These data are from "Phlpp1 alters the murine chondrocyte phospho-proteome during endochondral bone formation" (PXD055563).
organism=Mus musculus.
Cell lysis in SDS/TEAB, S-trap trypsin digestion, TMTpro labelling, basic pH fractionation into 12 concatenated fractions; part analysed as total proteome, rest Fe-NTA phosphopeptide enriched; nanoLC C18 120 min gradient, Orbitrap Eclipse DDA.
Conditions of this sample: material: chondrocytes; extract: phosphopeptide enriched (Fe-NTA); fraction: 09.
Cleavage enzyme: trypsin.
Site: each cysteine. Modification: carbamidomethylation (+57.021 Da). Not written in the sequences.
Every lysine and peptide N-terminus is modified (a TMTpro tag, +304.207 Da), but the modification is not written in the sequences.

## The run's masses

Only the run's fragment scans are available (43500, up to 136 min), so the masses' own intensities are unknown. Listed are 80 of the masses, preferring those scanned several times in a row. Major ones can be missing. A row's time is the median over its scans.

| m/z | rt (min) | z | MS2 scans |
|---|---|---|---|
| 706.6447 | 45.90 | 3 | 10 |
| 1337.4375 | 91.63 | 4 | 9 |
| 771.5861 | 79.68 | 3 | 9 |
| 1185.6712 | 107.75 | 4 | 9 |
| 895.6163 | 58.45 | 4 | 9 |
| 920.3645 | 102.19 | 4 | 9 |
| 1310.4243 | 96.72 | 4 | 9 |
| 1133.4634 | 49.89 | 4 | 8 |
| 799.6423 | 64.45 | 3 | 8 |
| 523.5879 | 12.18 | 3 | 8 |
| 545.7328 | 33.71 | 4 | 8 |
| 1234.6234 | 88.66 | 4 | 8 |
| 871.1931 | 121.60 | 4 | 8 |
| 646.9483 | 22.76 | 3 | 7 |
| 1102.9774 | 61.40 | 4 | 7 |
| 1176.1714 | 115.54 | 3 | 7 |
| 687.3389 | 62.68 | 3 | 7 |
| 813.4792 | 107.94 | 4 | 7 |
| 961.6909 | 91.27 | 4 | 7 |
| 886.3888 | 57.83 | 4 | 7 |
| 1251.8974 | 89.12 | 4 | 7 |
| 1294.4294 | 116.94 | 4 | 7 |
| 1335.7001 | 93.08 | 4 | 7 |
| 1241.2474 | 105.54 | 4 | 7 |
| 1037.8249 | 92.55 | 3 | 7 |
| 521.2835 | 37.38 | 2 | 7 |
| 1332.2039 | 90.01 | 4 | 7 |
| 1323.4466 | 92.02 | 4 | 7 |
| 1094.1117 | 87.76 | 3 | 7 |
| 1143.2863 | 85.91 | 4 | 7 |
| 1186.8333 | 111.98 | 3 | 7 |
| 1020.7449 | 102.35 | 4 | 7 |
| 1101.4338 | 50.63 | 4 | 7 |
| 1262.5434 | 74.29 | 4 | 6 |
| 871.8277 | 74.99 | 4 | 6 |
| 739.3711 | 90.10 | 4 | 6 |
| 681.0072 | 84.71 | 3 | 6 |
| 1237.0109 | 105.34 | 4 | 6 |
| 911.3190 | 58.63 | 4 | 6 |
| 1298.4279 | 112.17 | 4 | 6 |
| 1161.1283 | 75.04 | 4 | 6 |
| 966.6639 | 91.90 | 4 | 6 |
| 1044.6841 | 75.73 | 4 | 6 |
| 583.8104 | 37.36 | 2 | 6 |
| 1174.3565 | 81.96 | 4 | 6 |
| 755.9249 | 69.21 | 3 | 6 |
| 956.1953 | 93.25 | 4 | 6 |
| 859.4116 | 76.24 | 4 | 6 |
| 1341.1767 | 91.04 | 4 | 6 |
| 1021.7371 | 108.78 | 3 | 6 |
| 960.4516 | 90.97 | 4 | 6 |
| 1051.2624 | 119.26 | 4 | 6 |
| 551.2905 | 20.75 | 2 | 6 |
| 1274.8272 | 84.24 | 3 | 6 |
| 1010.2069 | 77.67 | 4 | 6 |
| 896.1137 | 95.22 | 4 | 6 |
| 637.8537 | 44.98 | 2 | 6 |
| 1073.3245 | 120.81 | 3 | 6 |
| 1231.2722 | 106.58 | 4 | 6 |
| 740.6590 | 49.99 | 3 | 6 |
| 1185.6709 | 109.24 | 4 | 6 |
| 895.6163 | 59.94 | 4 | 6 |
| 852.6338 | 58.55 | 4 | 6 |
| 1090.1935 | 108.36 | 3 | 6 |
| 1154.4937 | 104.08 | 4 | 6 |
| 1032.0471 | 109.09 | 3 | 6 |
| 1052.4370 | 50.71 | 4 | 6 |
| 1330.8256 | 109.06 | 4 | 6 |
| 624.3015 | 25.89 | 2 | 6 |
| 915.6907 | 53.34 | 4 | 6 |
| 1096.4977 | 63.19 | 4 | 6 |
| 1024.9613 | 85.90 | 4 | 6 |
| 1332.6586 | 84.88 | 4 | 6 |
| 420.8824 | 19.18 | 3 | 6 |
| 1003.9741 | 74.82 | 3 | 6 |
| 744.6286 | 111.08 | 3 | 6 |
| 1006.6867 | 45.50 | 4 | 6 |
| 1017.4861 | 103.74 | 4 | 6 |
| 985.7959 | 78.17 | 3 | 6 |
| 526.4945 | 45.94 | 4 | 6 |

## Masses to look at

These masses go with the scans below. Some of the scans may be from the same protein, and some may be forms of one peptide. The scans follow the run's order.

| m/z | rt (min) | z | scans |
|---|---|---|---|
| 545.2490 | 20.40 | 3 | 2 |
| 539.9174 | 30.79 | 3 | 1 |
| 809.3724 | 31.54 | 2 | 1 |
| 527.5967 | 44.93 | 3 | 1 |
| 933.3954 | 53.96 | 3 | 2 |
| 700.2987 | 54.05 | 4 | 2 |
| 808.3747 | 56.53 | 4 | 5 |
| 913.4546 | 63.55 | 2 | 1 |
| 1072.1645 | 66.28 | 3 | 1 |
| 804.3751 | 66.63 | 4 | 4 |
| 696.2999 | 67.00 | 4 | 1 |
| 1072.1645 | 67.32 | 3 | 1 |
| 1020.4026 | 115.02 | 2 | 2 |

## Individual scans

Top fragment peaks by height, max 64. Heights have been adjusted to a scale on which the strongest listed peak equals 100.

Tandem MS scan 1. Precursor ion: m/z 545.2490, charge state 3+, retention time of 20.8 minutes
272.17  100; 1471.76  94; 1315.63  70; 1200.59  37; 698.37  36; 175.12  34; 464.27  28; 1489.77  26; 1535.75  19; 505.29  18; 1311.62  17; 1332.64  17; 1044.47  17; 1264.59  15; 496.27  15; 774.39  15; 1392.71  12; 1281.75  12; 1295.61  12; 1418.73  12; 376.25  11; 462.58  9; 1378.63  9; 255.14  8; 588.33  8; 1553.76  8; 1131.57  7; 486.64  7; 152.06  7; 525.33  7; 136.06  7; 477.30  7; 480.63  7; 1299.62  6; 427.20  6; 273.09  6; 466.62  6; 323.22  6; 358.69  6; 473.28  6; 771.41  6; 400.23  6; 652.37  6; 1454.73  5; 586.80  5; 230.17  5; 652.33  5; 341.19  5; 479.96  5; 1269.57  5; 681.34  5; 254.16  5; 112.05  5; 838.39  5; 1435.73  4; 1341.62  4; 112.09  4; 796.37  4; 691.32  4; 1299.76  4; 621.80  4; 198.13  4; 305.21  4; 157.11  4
Peaks accounted for: 175.12 (y1 +R), 272.17 (y2 +P), 376.25 (b1 +A), 505.29 (b2 +E), 652.33 (b3 +M[Oxidation]), 838.39 (b5 +AD), 157.11 (y1-H2O), 254.16 (y2-H2O), 255.14 (y2-NH3), 341.19 (y3-H3PO4), 698.37 (y6-H3PO4), 588.33 (b3-CH4SO), 774.39 (b5-CH4SO), 1131.57 (b8-CH4SO), 1264.59 (b9-H3PO4), 477.30 (a2), 112.09 (Imm-R-NH3), 305.21 (tag ion)
Shortlist:
#1 AEM[Oxidation]ADSNRS[Phospho]PR, 0.98
From: DNA (cytosine-5)-methyltransferase 1 (Dnmt1, P13864)

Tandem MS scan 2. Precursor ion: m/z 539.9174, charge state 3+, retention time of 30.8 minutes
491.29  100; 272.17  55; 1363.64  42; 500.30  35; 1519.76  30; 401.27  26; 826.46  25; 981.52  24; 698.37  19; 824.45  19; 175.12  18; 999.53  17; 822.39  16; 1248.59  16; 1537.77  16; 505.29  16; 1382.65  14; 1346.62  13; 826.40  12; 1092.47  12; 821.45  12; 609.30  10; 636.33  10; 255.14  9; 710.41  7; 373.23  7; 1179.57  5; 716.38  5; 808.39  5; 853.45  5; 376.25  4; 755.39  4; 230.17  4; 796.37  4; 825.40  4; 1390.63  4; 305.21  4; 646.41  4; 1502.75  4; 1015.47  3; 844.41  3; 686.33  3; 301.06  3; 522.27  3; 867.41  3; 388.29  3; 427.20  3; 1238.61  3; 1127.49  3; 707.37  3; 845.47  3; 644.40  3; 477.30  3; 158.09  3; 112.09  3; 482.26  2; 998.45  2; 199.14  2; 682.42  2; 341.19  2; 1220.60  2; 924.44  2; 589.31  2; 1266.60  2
Relative to scan 1, this peptide measures about 15.99 Da lighter. The peaks in common include that scan's b1, b2, y1 and y2. Moved by the same mass: scan 1's b3 to 636.33, b5 to 822.39.
Peaks accounted for: 175.12 (y1 +R), 272.17 (y2 +P), 376.25 (b1 +A), 505.29 (b2 +E), 636.33 (b3 +M), 707.37 (b4 +A), 822.39 (b5 +D), 1179.57 (b8 +SNR), 158.09 (y1-NH3), 255.14 (y2-NH3), 341.19 (y3-H3PO4), 698.37 (y6-H3PO4), 1015.47 (y9-H3PO4), 1248.59 (b9-H3PO4), 477.30 (a2), 112.09 (Imm-R-NH3), 305.21 (tag ion)
Shortlist:
#1 AEMADSNRS[Phospho]PR, 0.98
From: DNA (cytosine-5)-methyltransferase 1 (Dnmt1, P13864)

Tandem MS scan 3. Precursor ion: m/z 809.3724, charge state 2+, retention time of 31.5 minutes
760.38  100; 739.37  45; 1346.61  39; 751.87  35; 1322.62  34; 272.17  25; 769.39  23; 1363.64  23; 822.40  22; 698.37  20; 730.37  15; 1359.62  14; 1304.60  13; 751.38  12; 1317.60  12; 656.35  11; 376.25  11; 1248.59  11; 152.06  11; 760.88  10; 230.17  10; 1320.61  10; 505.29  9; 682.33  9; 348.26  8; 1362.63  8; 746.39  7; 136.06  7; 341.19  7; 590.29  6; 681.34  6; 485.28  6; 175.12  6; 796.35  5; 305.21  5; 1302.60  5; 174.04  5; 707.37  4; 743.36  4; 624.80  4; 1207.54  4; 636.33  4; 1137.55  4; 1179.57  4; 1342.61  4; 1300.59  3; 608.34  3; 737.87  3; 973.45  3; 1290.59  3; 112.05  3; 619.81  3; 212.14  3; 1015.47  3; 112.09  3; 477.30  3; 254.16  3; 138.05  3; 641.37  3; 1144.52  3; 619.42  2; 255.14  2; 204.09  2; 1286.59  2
Same neutral mass as scan 2, in a different charge state. The peaks in common include scan 2's b1, b2, b3, b4, b5, b8, y1 and y2.
Peaks accounted for: 175.12 (y1 +R), 272.17 (y2 +P), 796.35 (y6), 376.25 (b1 +A), 505.29 (b2 +E), 636.33 (b3 +M), 707.37 (b4 +A), 822.40 (b5 +D), 1179.57 (b8 +SNR), 590.29 (b8²⁺), 254.16 (y2-H2O), 255.14 (y2-NH3), 341.19 (y3-H3PO4), 698.37 (y6-H3PO4), 1015.47 (y9-H3PO4), 1144.52 (y10-H3PO4), 1248.59 (b9-H3PO4), 624.80 (b9-H3PO4²⁺), 348.26 (a1), 477.30 (a2), 608.34 (a3), 760.38 (precursor-H3PO4²⁺), 112.09 (Imm-R-NH3), 305.21 (tag ion)
Shortlist:
#1 AEMADSNRS[Phospho]PR, 0.99
From: DNA (cytosine-5)-methyltransferase 1 (Dnmt1, P13864)

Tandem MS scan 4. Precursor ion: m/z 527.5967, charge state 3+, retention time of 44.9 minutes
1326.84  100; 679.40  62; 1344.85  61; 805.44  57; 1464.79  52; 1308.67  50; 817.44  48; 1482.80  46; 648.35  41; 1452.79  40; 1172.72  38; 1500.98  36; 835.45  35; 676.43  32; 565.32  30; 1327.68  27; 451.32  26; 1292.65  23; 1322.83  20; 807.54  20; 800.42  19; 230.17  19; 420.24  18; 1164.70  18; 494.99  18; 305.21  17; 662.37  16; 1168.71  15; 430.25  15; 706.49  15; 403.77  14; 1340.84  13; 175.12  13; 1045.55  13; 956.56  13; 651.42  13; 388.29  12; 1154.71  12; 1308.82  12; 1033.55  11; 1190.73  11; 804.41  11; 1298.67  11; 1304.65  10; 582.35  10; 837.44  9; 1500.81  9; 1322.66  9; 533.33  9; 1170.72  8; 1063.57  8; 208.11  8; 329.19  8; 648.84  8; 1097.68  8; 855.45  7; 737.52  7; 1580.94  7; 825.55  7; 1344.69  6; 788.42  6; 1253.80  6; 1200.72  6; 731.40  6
Peaks accounted for: 175.12 (y1 +R), 329.19 (y3 +GP), 582.35 (y5 +PR), 679.40 (y6 +P), 420.24 (b1 +D), 533.33 (b2 +L), 648.35 (b3 +D), 565.32 (y5-NH3), 662.37 (y6-NH3), 835.45 (y8-H3PO4), 1063.57 (y10-H3PO4), 804.41 (b5-H3PO4), 305.21 (tag ion)
Shortlist:
#1 DLDSS[Phospho]PPRGPR, 0.75
#2 DLDS[Phospho]SPPRGPR, 0.25
From: Enkurin domain-containing protein 1 (Enkd1, Q7TSV9)

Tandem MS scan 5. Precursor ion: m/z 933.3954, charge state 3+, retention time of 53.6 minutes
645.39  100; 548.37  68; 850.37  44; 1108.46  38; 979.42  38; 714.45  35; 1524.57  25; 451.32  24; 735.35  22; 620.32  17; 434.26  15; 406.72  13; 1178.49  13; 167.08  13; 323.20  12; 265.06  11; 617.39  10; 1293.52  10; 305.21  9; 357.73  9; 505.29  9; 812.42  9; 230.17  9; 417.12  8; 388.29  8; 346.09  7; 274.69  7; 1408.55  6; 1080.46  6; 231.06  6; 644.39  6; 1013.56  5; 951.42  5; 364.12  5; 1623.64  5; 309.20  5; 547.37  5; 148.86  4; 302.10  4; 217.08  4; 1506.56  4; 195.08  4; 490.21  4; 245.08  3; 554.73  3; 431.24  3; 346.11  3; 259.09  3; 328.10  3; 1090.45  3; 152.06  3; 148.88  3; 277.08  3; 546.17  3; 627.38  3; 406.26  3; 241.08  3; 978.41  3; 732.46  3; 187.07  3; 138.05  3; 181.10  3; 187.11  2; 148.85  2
Peaks accounted for: 451.32 (y1 +K), 548.37 (y2 +P), 274.69 (y2²⁺), 812.42 (y4 +PS[Phospho]), 406.72 (y4²⁺), 434.26 (b1 +E), 505.29 (b2 +A), 620.32 (b3 +D), 735.35 (b4 +D), 850.37 (b5 +D), 979.42 (b6 +E), 1108.46 (b7 +E), 1524.57 (b11), 1623.64 (b12 +V), 617.39 (y3-H3PO4), 309.20 (y3-H3PO4²⁺), 714.45 (y4-H3PO4), 357.73 (y4-H3PO4²⁺), 431.24 (y5-H3PO4²⁺), 1090.45 (b7-H2O), 1506.56 (b11-H2O), 406.26 (a1), 951.42 (a6), 1080.46 (a7), 187.07 (internal-AD), 187.11 (internal-VS), 217.08 (internal-SE), 231.06 (internal-DD), 241.08 (internal-EE-H2O), 245.08 (internal-DE), 259.09 (internal-EE), 265.06 (internal-PS[Phospho]), 277.08 (internal-EM[Oxidation]), 302.10 (internal-ADD), 346.09 (internal-DDD), 346.11 (internal-SEM[Oxidation]-H2O), 364.12 (internal-SEM[Oxidation]), 417.12 (internal-ADDD), 305.21 (tag ion)
Shortlist:
#1 EADDDEEADDDVSEM[Oxidation]PS[Phospho]PK, 0.99
From: DNA (cytosine-5)-methyltransferase 1 (Dnmt1, P13864)

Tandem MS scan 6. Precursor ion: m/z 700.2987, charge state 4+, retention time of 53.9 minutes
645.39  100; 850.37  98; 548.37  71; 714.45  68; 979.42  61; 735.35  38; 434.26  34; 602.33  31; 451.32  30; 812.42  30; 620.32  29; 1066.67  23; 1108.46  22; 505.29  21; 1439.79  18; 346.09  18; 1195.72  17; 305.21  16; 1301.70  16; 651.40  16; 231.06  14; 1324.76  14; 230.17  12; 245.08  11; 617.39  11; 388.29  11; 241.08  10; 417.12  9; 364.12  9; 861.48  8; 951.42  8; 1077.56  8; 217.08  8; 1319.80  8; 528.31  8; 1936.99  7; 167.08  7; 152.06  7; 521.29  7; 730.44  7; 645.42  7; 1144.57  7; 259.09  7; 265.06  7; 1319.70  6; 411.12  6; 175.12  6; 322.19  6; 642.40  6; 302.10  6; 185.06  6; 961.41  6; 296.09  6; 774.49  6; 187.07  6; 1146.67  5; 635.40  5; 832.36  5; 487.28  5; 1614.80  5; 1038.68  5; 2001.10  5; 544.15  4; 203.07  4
The same neutral mass as scan 5, in a different charge state and at about the same time. Shared peaks include scan 5's b3, b4, b5, b6, b7, y1, y2 and y4.
Peaks accounted for: 451.32 (y1 +K), 548.37 (y2 +P), 812.42 (y4 +PS[Phospho]), 434.26 (b1 +E), 505.29 (b2 +A), 620.32 (b3 +D), 735.35 (b4 +D), 850.37 (b5 +D), 979.42 (b6 +E), 1108.46 (b7 +E), 617.39 (y3-H3PO4), 714.45 (y4-H3PO4), 861.48 (y5-H3PO4), 1077.56 (y7-H3PO4), 487.28 (b2-H2O), 832.36 (b5-H2O), 961.41 (b6-H2O), 951.42 (a6), 187.07 (internal-AD), 203.07 (internal-DD-CO), 217.08 (internal-SE), 231.06 (internal-DD), 241.08 (internal-EE-H2O), 245.08 (internal-DE), 259.09 (internal-EE), 265.06 (internal-PS[Phospho]), 302.10 (internal-ADD), 346.09 (internal-DDD), 364.12 (internal-SEM[Oxidation]), 417.12 (internal-ADDD), 305.21 (tag ion)
Shortlist:
#1 EADDDEEADDDVSEM[Oxidation]PS[Phospho]PK, 0.99
From: DNA (cytosine-5)-methyltransferase 1 (Dnmt1, P13864)

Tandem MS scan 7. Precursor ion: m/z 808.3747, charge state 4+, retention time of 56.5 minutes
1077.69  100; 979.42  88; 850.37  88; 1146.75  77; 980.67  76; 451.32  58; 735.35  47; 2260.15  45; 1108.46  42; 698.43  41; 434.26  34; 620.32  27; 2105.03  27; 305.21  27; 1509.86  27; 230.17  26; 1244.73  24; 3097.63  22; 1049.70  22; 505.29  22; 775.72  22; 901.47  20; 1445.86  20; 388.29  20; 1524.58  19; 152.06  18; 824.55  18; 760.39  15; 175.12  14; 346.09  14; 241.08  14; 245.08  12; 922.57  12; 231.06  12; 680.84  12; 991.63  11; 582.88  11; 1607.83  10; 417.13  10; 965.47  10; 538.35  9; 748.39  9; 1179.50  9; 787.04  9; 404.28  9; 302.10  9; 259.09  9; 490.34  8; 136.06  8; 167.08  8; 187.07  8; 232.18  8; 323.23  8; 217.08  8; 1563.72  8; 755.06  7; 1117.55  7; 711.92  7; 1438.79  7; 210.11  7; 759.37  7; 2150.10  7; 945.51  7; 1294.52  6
Compared with scan 6, this peptide measures about 432.30 Da heavier. Shared peaks include that scan's b1, b2, b3, b4, b5, b6, b7 and y1. Moved by the same mass: that scan's y2 to 980.67 (y3 here), y4 to 1244.73 (y5 here).
Peaks accounted for: 451.32 (y1 +K), 980.67 (y3 +PK), 1244.73 (y5 +PS[Phospho]), 1607.83 (y8 +SEM[Oxidation]), 434.26 (b1 +E), 505.29 (b2 +A), 620.32 (b3 +D), 735.35 (b4 +D), 850.37 (b5 +D), 979.42 (b6 +E), 1108.46 (b7 +E), 1179.50 (b8 +A), 1294.52 (b9 +D), 1524.58 (b11 +DD), 1049.70 (y4-H3PO4), 1146.75 (y5-H3PO4), 711.92 (y7-H3PO4²⁺), 1509.86 (y8-H3PO4), 2105.03 (y13-H2O), 187.07 (internal-AD), 217.08 (internal-SE), 231.06 (internal-DD), 241.08 (internal-EE-H2O), 245.08 (internal-DE), 259.09 (internal-EE), 302.10 (internal-ADD), 346.09 (internal-DDD), 417.13 (internal-ADDD), 305.21 (tag ion)
Shortlist:
#1 EADDDEEADDDVSEM[Oxidation]PS[Phospho]PKK, 0.99
From: DNA (cytosine-5)-methyltransferase 1 (Dnmt1, P13864)

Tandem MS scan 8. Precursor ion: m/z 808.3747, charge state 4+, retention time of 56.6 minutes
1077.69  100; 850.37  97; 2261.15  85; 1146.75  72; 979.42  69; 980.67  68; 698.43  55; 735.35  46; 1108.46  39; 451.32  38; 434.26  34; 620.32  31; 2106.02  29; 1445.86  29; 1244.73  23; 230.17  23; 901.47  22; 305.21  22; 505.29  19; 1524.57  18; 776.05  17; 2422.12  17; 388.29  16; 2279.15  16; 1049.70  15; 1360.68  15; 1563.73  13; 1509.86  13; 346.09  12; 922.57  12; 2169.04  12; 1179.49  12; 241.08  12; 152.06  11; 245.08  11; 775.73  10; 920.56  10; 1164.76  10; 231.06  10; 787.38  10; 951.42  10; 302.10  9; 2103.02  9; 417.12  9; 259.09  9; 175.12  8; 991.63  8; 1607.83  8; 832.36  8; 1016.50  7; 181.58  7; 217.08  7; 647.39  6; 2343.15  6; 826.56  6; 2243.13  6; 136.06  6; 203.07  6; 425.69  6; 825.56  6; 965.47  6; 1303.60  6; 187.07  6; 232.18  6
The same precursor as scan 7 and at about the same time. Shared peaks include that scan's b6, b7, b8, b11, y1, y3, y5 and y8.
Peaks accounted for: 451.32 (y1 +K), 980.67 (y3 +PK), 1244.73 (y5 +PS[Phospho]), 1607.83 (y8 +SEM[Oxidation]), 434.26 (b1 +E), 505.29 (b2 +A), 620.32 (b3 +D), 735.35 (b4 +D), 850.37 (b5 +D), 979.42 (b6 +E), 1108.46 (b7 +E), 1179.49 (b8 +A), 1524.57 (b11 +DDD), 1049.70 (y4-H3PO4), 1146.75 (y5-H3PO4), 647.39 (y6-H3PO4²⁺), 1509.86 (y8-H3PO4), 832.36 (b5-H2O), 951.42 (a6), 187.07 (internal-AD), 203.07 (internal-DD-CO), 217.08 (internal-SE), 231.06 (internal-DD), 241.08 (internal-EE-H2O), 245.08 (internal-DE), 259.09 (internal-EE), 302.10 (internal-ADD), 346.09 (internal-DDD), 417.12 (internal-ADDD), 305.21 (tag ion)
Shortlist:
#1 EADDDEEADDDVSEM[Oxidation]PS[Phospho]PKK, 0.99
From: DNA (cytosine-5)-methyltransferase 1 (Dnmt1, P13864)

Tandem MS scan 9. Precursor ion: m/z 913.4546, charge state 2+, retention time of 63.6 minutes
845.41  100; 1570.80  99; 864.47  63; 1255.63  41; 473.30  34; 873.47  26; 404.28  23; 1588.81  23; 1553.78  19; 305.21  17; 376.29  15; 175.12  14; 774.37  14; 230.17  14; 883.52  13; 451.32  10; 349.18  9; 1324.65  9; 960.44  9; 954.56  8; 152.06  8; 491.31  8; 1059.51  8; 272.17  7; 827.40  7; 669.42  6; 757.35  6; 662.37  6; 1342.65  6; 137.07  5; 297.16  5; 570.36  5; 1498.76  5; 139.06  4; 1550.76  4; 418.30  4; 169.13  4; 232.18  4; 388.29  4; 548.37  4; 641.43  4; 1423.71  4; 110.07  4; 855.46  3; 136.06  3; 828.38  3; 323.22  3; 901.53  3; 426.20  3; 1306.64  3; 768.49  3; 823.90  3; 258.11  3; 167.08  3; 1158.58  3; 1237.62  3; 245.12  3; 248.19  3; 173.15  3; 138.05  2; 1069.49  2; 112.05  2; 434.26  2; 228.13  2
Peaks accounted for: 175.12 (y1 +R), 349.18 (y3 +SS), 774.37 (y7), 845.41 (y8 +A), 960.44 (y9 +D), 1059.51 (y10 +V), 1158.58 (y11 +V), 1255.63 (y12 +P), 404.28 (b1 +V), 245.12 (y2-NH3), 757.35 (y7-NH3), 827.40 (y8-H2O), 828.38 (y8-NH3), 1237.62 (y12-H2O), 1324.65 (y13-H3PO4), 473.30 (b2-H3PO4), 570.36 (b3-H3PO4), 669.42 (b4-H3PO4), 768.49 (b5-H3PO4), 883.52 (b6-H3PO4), 954.56 (b7-H3PO4), 376.29 (a1), 864.47 (precursor-H3PO4²⁺), 258.11 (internal-QE), 297.16 (internal-PAQ), 426.20 (internal-PAQE), 305.21 (tag ion)
Shortlist:
#1 VS[Phospho]PVVDAPAQESSR, 0.99
From: MICAL-like protein 2 (Micall2, Q3TN34)

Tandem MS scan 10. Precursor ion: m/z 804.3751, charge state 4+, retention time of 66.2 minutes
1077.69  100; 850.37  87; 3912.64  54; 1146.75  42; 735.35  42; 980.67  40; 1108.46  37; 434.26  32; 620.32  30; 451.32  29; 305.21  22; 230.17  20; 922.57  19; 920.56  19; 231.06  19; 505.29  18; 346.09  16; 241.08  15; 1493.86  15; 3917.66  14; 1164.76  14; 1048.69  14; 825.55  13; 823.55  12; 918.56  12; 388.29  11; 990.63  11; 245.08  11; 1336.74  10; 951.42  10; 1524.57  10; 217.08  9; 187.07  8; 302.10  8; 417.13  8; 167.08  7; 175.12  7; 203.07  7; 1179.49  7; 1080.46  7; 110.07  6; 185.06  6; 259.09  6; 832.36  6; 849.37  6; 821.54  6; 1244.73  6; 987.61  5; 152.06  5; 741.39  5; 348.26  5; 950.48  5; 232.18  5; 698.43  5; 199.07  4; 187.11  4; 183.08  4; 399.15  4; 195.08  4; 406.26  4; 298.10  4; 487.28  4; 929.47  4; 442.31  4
Against scan 7, the neutral mass is about 16.00 Da lighter. Recurring here: scan 7's b4, b5, b7, b8, b11, y1, y3 and y5.
Peaks accounted for: 451.32 (y1 +K), 442.31 (y2²⁺ +K), 980.67 (y3 +P), 1244.73 (y5 +PS[Phospho]), 434.26 (b1 +E), 505.29 (b2 +A), 620.32 (b3 +D), 735.35 (b4 +D), 850.37 (b5 +D), 1108.46 (b7 +EE), 1179.49 (b8 +A), 1524.57 (b11 +DDD), 1146.75 (y5-H3PO4), 1493.86 (y8-H3PO4), 487.28 (b2-H2O), 832.36 (b5-H2O), 406.26 (a1), 1080.46 (a7), 187.07 (internal-AD), 187.11 (internal-VS), 199.07 (internal-SE-H2O), 203.07 (internal-DD-CO), 217.08 (internal-SE), 231.06 (internal-DD), 241.08 (internal-EE-H2O), 245.08 (internal-DE), 259.09 (internal-EE), 302.10 (internal-ADD), 346.09 (internal-DDD), 417.13 (internal-ADDD), 305.21 (tag ion)
Shortlist:
#1 EADDDEEADDDVSEMPS[Phospho]PKK, 0.95
#2 EADDDEEADDDVS[Phospho]EMPSPKK, 0.05
From: DNA (cytosine-5)-methyltransferase 1 (Dnmt1, P13864)

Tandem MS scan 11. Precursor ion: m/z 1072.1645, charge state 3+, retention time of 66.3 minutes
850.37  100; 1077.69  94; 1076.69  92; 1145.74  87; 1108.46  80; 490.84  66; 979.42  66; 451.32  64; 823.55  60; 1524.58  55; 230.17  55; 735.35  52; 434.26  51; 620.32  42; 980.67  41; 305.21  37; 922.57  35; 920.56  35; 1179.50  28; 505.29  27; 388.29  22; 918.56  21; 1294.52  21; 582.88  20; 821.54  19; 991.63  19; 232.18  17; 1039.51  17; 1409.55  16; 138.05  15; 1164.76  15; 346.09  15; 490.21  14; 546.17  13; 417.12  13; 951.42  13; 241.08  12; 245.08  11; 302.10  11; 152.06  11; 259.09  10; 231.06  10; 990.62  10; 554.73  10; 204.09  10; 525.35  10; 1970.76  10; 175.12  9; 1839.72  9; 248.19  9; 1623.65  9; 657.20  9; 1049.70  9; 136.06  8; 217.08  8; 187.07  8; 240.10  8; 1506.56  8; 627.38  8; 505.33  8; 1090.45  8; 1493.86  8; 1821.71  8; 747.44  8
The same neutral mass as scan 10, at another charge and at about the same time. A modification may sit on another residue here, which would move the fragments between the two sites. The peaks in common include that scan's b3, b4, b5, b7, b8, b11, y1 and y3.
Peaks accounted for: 451.32 (y1 +K), 980.67 (y3 +PK), 490.84 (y3²⁺), 1164.76 (y5 +PS), 582.88 (y5²⁺), 434.26 (b1 +E), 505.29 (b2 +A), 620.32 (b3 +D), 735.35 (b4 +D), 850.37 (b5 +D), 979.42 (b6 +E), 1108.46 (b7 +E), 1179.50 (b8 +A), 1294.52 (b9 +D), 1409.55 (b10 +D), 1524.58 (b11 +D), 1623.65 (b12 +V), 1049.70 (y4-H2O), 525.35 (y4-H2O²⁺), 1493.86 (y8-H3PO4), 747.44 (y8-H3PO4²⁺), 1090.45 (b7-H2O), 1506.56 (b11-H2O), 1821.71 (b14-H3PO4), 951.42 (a6), 1039.51 (precursor-H3PO4³⁺), 187.07 (internal-AD), 217.08 (internal-DE-CO), 231.06 (internal-DD), 241.08 (internal-EE-H2O), 245.08 (internal-DE), 259.09 (internal-EE), 302.10 (internal-ADD), 346.09 (internal-DDD), 417.12 (internal-ADDD), 305.21 (tag ion)
Shortlist:
#1 EADDDEEADDDVS[Phospho]EMPSPKK, 0.75
#2 EADDDEEADDDVSEMPS[Phospho]PKK, 0.25
From: DNA (cytosine-5)-methyltransferase 1 (Dnmt1, P13864)

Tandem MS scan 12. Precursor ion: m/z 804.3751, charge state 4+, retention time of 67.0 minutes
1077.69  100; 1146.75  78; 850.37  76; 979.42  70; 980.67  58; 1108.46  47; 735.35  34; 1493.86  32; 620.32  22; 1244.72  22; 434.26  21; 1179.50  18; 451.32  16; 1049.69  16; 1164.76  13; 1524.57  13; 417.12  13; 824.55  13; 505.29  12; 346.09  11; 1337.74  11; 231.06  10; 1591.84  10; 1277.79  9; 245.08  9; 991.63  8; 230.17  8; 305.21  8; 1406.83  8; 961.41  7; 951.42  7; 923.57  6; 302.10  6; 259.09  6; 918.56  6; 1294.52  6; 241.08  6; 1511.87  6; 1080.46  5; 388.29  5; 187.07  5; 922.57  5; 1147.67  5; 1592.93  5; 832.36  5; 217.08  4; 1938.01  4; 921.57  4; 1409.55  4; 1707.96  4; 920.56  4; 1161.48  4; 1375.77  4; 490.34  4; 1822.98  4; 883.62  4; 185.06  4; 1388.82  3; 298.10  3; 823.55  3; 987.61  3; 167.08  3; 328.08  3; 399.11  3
Same precursor as scan 10. Shared peaks include that scan's b4, b5, b7, b8, b11, y1, y3 and y5.
Peaks accounted for: 451.32 (y1 +K), 883.62 (y2 +K), 980.67 (y3 +P), 1147.67 (y4 +S[Phospho]), 1244.72 (y5 +P), 1375.77 (y6 +M), 1591.84 (y8 +SE), 434.26 (b1 +E), 505.29 (b2 +A), 620.32 (b3 +D), 735.35 (b4 +D), 850.37 (b5 +D), 979.42 (b6 +E), 1108.46 (b7 +E), 1179.50 (b8 +A), 1294.52 (b9 +D), 1409.55 (b10 +D), 1524.57 (b11 +D), 1049.69 (y4-H3PO4), 1146.75 (y5-H3PO4), 1277.79 (y6-H3PO4), 1406.83 (y7-H3PO4), 1493.86 (y8-H3PO4), 1592.93 (y9-H3PO4), 1707.96 (y10-H3PO4), 1822.98 (y11-H3PO4), 1938.01 (y12-H3PO4), 832.36 (b5-H2O), 961.41 (b6-H2O), 1161.48 (b8-H2O), 951.42 (a6), 1080.46 (a7), 187.07 (internal-AD), 217.08 (internal-SE), 231.06 (internal-DD), 241.08 (internal-EE-H2O), 245.08 (internal-DE), 259.09 (internal-EE), 302.10 (internal-ADD), 346.09 (internal-DDD), 417.12 (internal-ADDD), 305.21 (tag ion)
Shortlist:
#1 EADDDEEADDDVSEMPS[Phospho]PKK, 0.99
From: DNA (cytosine-5)-methyltransferase 1 (Dnmt1, P13864)

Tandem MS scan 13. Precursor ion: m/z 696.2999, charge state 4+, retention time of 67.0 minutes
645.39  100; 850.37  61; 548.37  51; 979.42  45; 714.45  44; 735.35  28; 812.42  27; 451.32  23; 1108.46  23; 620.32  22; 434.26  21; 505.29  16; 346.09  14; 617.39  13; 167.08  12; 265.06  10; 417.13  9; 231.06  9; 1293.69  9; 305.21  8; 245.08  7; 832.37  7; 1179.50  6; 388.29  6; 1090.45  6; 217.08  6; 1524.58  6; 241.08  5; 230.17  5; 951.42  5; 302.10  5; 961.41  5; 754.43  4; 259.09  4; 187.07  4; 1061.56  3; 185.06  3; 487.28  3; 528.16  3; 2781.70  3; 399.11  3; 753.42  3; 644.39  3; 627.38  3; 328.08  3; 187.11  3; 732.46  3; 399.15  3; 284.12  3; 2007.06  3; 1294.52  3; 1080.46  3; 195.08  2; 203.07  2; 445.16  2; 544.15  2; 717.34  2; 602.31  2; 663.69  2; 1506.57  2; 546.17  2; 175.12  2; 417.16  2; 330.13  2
Relative to scan 5, this peptide measures about 15.99 Da lighter. The peaks in common include scan 5's b4, b5, b6, b7, b11, y1, y2 and y4.
Peaks accounted for: 451.32 (y1 +K), 548.37 (y2 +P), 812.42 (y4 +PS[Phospho]), 434.26 (b1 +E), 505.29 (b2 +A), 620.32 (b3 +D), 735.35 (b4 +D), 850.37 (b5 +D), 979.42 (b6 +E), 1108.46 (b7 +E), 1179.50 (b8 +A), 1294.52 (b9 +D), 1524.58 (b11 +DD), 617.39 (y3-H3PO4), 714.45 (y4-H3PO4), 1061.56 (y7-H3PO4), 487.28 (b2-H2O), 602.31 (b3-H2O), 717.34 (b4-H2O), 832.37 (b5-H2O), 961.41 (b6-H2O), 1090.45 (b7-H2O), 1506.57 (b11-H2O), 951.42 (a6), 1080.46 (a7), 187.07 (internal-AD), 187.11 (internal-VS), 203.07 (internal-DD-CO), 217.08 (internal-SE), 231.06 (internal-DD), 241.08 (internal-EE-H2O), 245.08 (internal-DE), 259.09 (internal-EE), 265.06 (internal-PS[Phospho]), 302.10 (internal-ADD), 330.13 (internal-EEA), 346.09 (internal-DDD), 417.13 (internal-ADDD), 417.16 (internal-DDVS), 445.16 (internal-DEEA), 305.21 (tag ion)
Shortlist:
#1 EADDDEEADDDVSEMPS[Phospho]PK, 0.99
From: DNA (cytosine-5)-methyltransferase 1 (Dnmt1, P13864)

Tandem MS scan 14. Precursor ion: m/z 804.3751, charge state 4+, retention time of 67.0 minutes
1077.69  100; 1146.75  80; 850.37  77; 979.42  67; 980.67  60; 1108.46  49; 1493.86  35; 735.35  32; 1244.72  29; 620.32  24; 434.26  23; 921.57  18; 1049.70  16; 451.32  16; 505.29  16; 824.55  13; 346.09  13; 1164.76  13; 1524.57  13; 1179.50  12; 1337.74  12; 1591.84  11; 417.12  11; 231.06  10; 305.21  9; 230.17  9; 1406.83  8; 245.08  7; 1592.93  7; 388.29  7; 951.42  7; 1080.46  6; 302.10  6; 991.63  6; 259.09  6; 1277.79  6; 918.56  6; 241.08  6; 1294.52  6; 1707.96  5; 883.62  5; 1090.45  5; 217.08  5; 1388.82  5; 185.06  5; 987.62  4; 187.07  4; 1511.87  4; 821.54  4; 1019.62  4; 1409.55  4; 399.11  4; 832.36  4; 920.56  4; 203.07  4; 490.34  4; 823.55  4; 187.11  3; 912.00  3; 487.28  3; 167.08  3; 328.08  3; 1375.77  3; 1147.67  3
Same precursor as scan 10. The peaks in common include scan 10's b4, b5, b7, b8, b11, y1, y3 and y5.
Peaks accounted for: 451.32 (y1 +K), 883.62 (y2 +K), 980.67 (y3 +P), 1147.67 (y4 +S[Phospho]), 1244.72 (y5 +P), 1375.77 (y6 +M), 1591.84 (y8 +SE), 434.26 (b1 +E), 505.29 (b2 +A), 620.32 (b3 +D), 735.35 (b4 +D), 850.37 (b5 +D), 979.42 (b6 +E), 1108.46 (b7 +E), 1179.50 (b8 +A), 1294.52 (b9 +D), 1409.55 (b10 +D), 1524.57 (b11 +D), 1049.70 (y4-H3PO4), 1146.75 (y5-H3PO4), 1277.79 (y6-H3PO4), 1406.83 (y7-H3PO4), 1493.86 (y8-H3PO4), 1592.93 (y9-H3PO4), 1707.96 (y10-H3PO4), 912.00 (y11-H3PO4²⁺), 487.28 (b2-H2O), 832.36 (b5-H2O), 1090.45 (b7-H2O), 951.42 (a6), 1080.46 (a7), 187.07 (internal-AD), 187.11 (internal-VS), 203.07 (internal-DD-CO), 217.08 (internal-SE), 231.06 (internal-DD), 241.08 (internal-EE-H2O), 245.08 (internal-DE), 259.09 (internal-EE), 302.10 (internal-ADD), 346.09 (internal-DDD), 417.12 (internal-ADDD), 305.21 (tag ion)
Shortlist:
#1 EADDDEEADDDVSEMPS[Phospho]PKK, 0.99
From: DNA (cytosine-5)-methyltransferase 1 (Dnmt1, P13864)

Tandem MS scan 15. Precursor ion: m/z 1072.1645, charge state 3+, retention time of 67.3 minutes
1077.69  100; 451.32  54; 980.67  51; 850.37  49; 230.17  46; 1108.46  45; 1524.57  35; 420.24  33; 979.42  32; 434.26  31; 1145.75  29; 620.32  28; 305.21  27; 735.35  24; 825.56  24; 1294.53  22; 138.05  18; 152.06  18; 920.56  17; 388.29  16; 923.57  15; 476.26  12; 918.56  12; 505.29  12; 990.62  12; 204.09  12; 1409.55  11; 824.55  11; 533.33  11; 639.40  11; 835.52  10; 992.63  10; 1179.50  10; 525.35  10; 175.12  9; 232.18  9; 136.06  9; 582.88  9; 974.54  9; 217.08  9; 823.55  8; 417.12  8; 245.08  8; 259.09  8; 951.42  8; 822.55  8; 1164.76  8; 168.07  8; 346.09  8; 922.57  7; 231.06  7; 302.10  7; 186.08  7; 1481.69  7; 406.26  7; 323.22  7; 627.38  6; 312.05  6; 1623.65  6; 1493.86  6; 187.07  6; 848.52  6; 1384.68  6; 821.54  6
The same neutral mass as scan 10, at another charge. Recurring here: scan 10's b3, b4, b5, b7, b8, b11, y1 and y3.
Peaks accounted for: 451.32 (y1 +K), 980.67 (y3 +PK), 434.26 (b1 +E), 505.29 (b2 +A), 620.32 (b3 +D), 735.35 (b4 +D), 850.37 (b5 +D), 979.42 (b6 +E), 1108.46 (b7 +E), 1179.50 (b8 +A), 1294.53 (b9 +D), 1409.55 (b10 +D), 1524.57 (b11 +D), 1623.65 (b12 +V), 525.35 (y4-H3PO4²⁺), 639.40 (y6-H3PO4²⁺), 1493.86 (y8-H3PO4), 406.26 (a1), 951.42 (a6), 187.07 (internal-AD), 217.08 (internal-SE), 231.06 (internal-DD), 245.08 (internal-DE), 259.09 (internal-EE), 302.10 (internal-ADD), 346.09 (internal-DDD), 417.12 (internal-ADDD), 305.21 (tag ion)
Shortlist:
#1 EADDDEEADDDVSEMPS[Phospho]PKK, 0.70
#2 EADDDEEADDDVS[Phospho]EMPSPKK, 0.30
From: DNA (cytosine-5)-methyltransferase 1 (Dnmt1, P13864)

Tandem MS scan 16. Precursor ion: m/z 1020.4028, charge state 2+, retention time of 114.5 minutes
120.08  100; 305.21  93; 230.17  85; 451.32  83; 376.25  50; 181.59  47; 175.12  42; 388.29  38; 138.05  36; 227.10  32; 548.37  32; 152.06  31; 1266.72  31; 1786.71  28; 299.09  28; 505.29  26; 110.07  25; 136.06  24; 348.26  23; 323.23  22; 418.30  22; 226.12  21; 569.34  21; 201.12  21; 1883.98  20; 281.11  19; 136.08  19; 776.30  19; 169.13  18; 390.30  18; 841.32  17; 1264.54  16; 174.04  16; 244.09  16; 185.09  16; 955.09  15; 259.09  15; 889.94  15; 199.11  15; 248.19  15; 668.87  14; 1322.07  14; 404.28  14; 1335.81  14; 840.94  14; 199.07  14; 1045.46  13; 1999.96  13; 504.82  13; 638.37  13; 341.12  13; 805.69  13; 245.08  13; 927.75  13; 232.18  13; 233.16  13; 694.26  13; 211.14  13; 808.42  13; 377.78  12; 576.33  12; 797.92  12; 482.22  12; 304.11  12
Peaks accounted for: none made
Shortlist: not identified

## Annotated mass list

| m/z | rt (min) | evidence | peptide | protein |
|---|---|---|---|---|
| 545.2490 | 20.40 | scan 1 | AEM[Oxidation]ADSNRS[Phospho]PR | Dnmt1 |
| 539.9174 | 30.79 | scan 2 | AEMADSNRS[Phospho]PR | Dnmt1 |
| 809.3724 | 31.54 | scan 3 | AEMADSNRS[Phospho]PR | Dnmt1 |
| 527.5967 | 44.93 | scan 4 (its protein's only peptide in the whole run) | DLDSS[Phospho]PPRGPR (site uncertain) | Enkd1 (rests on one peptide) |
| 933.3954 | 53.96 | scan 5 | EADDDEEADDDVSEM[Oxidation]PS[Phospho]PK | Dnmt1 |
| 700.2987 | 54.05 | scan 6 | EADDDEEADDDVSEM[Oxidation]PS[Phospho]PK | Dnmt1 |
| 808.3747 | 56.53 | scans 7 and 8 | EADDDEEADDDVSEM[Oxidation]PS[Phospho]PKK | Dnmt1 |
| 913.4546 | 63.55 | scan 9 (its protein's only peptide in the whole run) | VS[Phospho]PVVDAPAQESSR | Micall2 (rests on one peptide) |
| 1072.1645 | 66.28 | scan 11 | EADDDEEADDDVS[Phospho]EMPSPKK (site uncertain) | Dnmt1 |
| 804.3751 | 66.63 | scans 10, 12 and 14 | EADDDEEADDDVSEMPS[Phospho]PKK | Dnmt1 |
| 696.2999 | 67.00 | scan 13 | EADDDEEADDDVSEMPS[Phospho]PK | Dnmt1 |
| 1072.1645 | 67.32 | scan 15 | EADDDEEADDDVSEMPS[Phospho]PKK (site uncertain) | Dnmt1 |
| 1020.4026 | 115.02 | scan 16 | unknown | - |

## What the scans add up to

- Scans 1, 2, 3, 5, 6, 7, 8, 10, 11, 12, 13, 14 and 15: 3 peptides of DNA (cytosine-5)-methyltransferase 1 (Dnmt1, P13864). These scans cover residues 117-127 and 701-720 of its 1620 residues.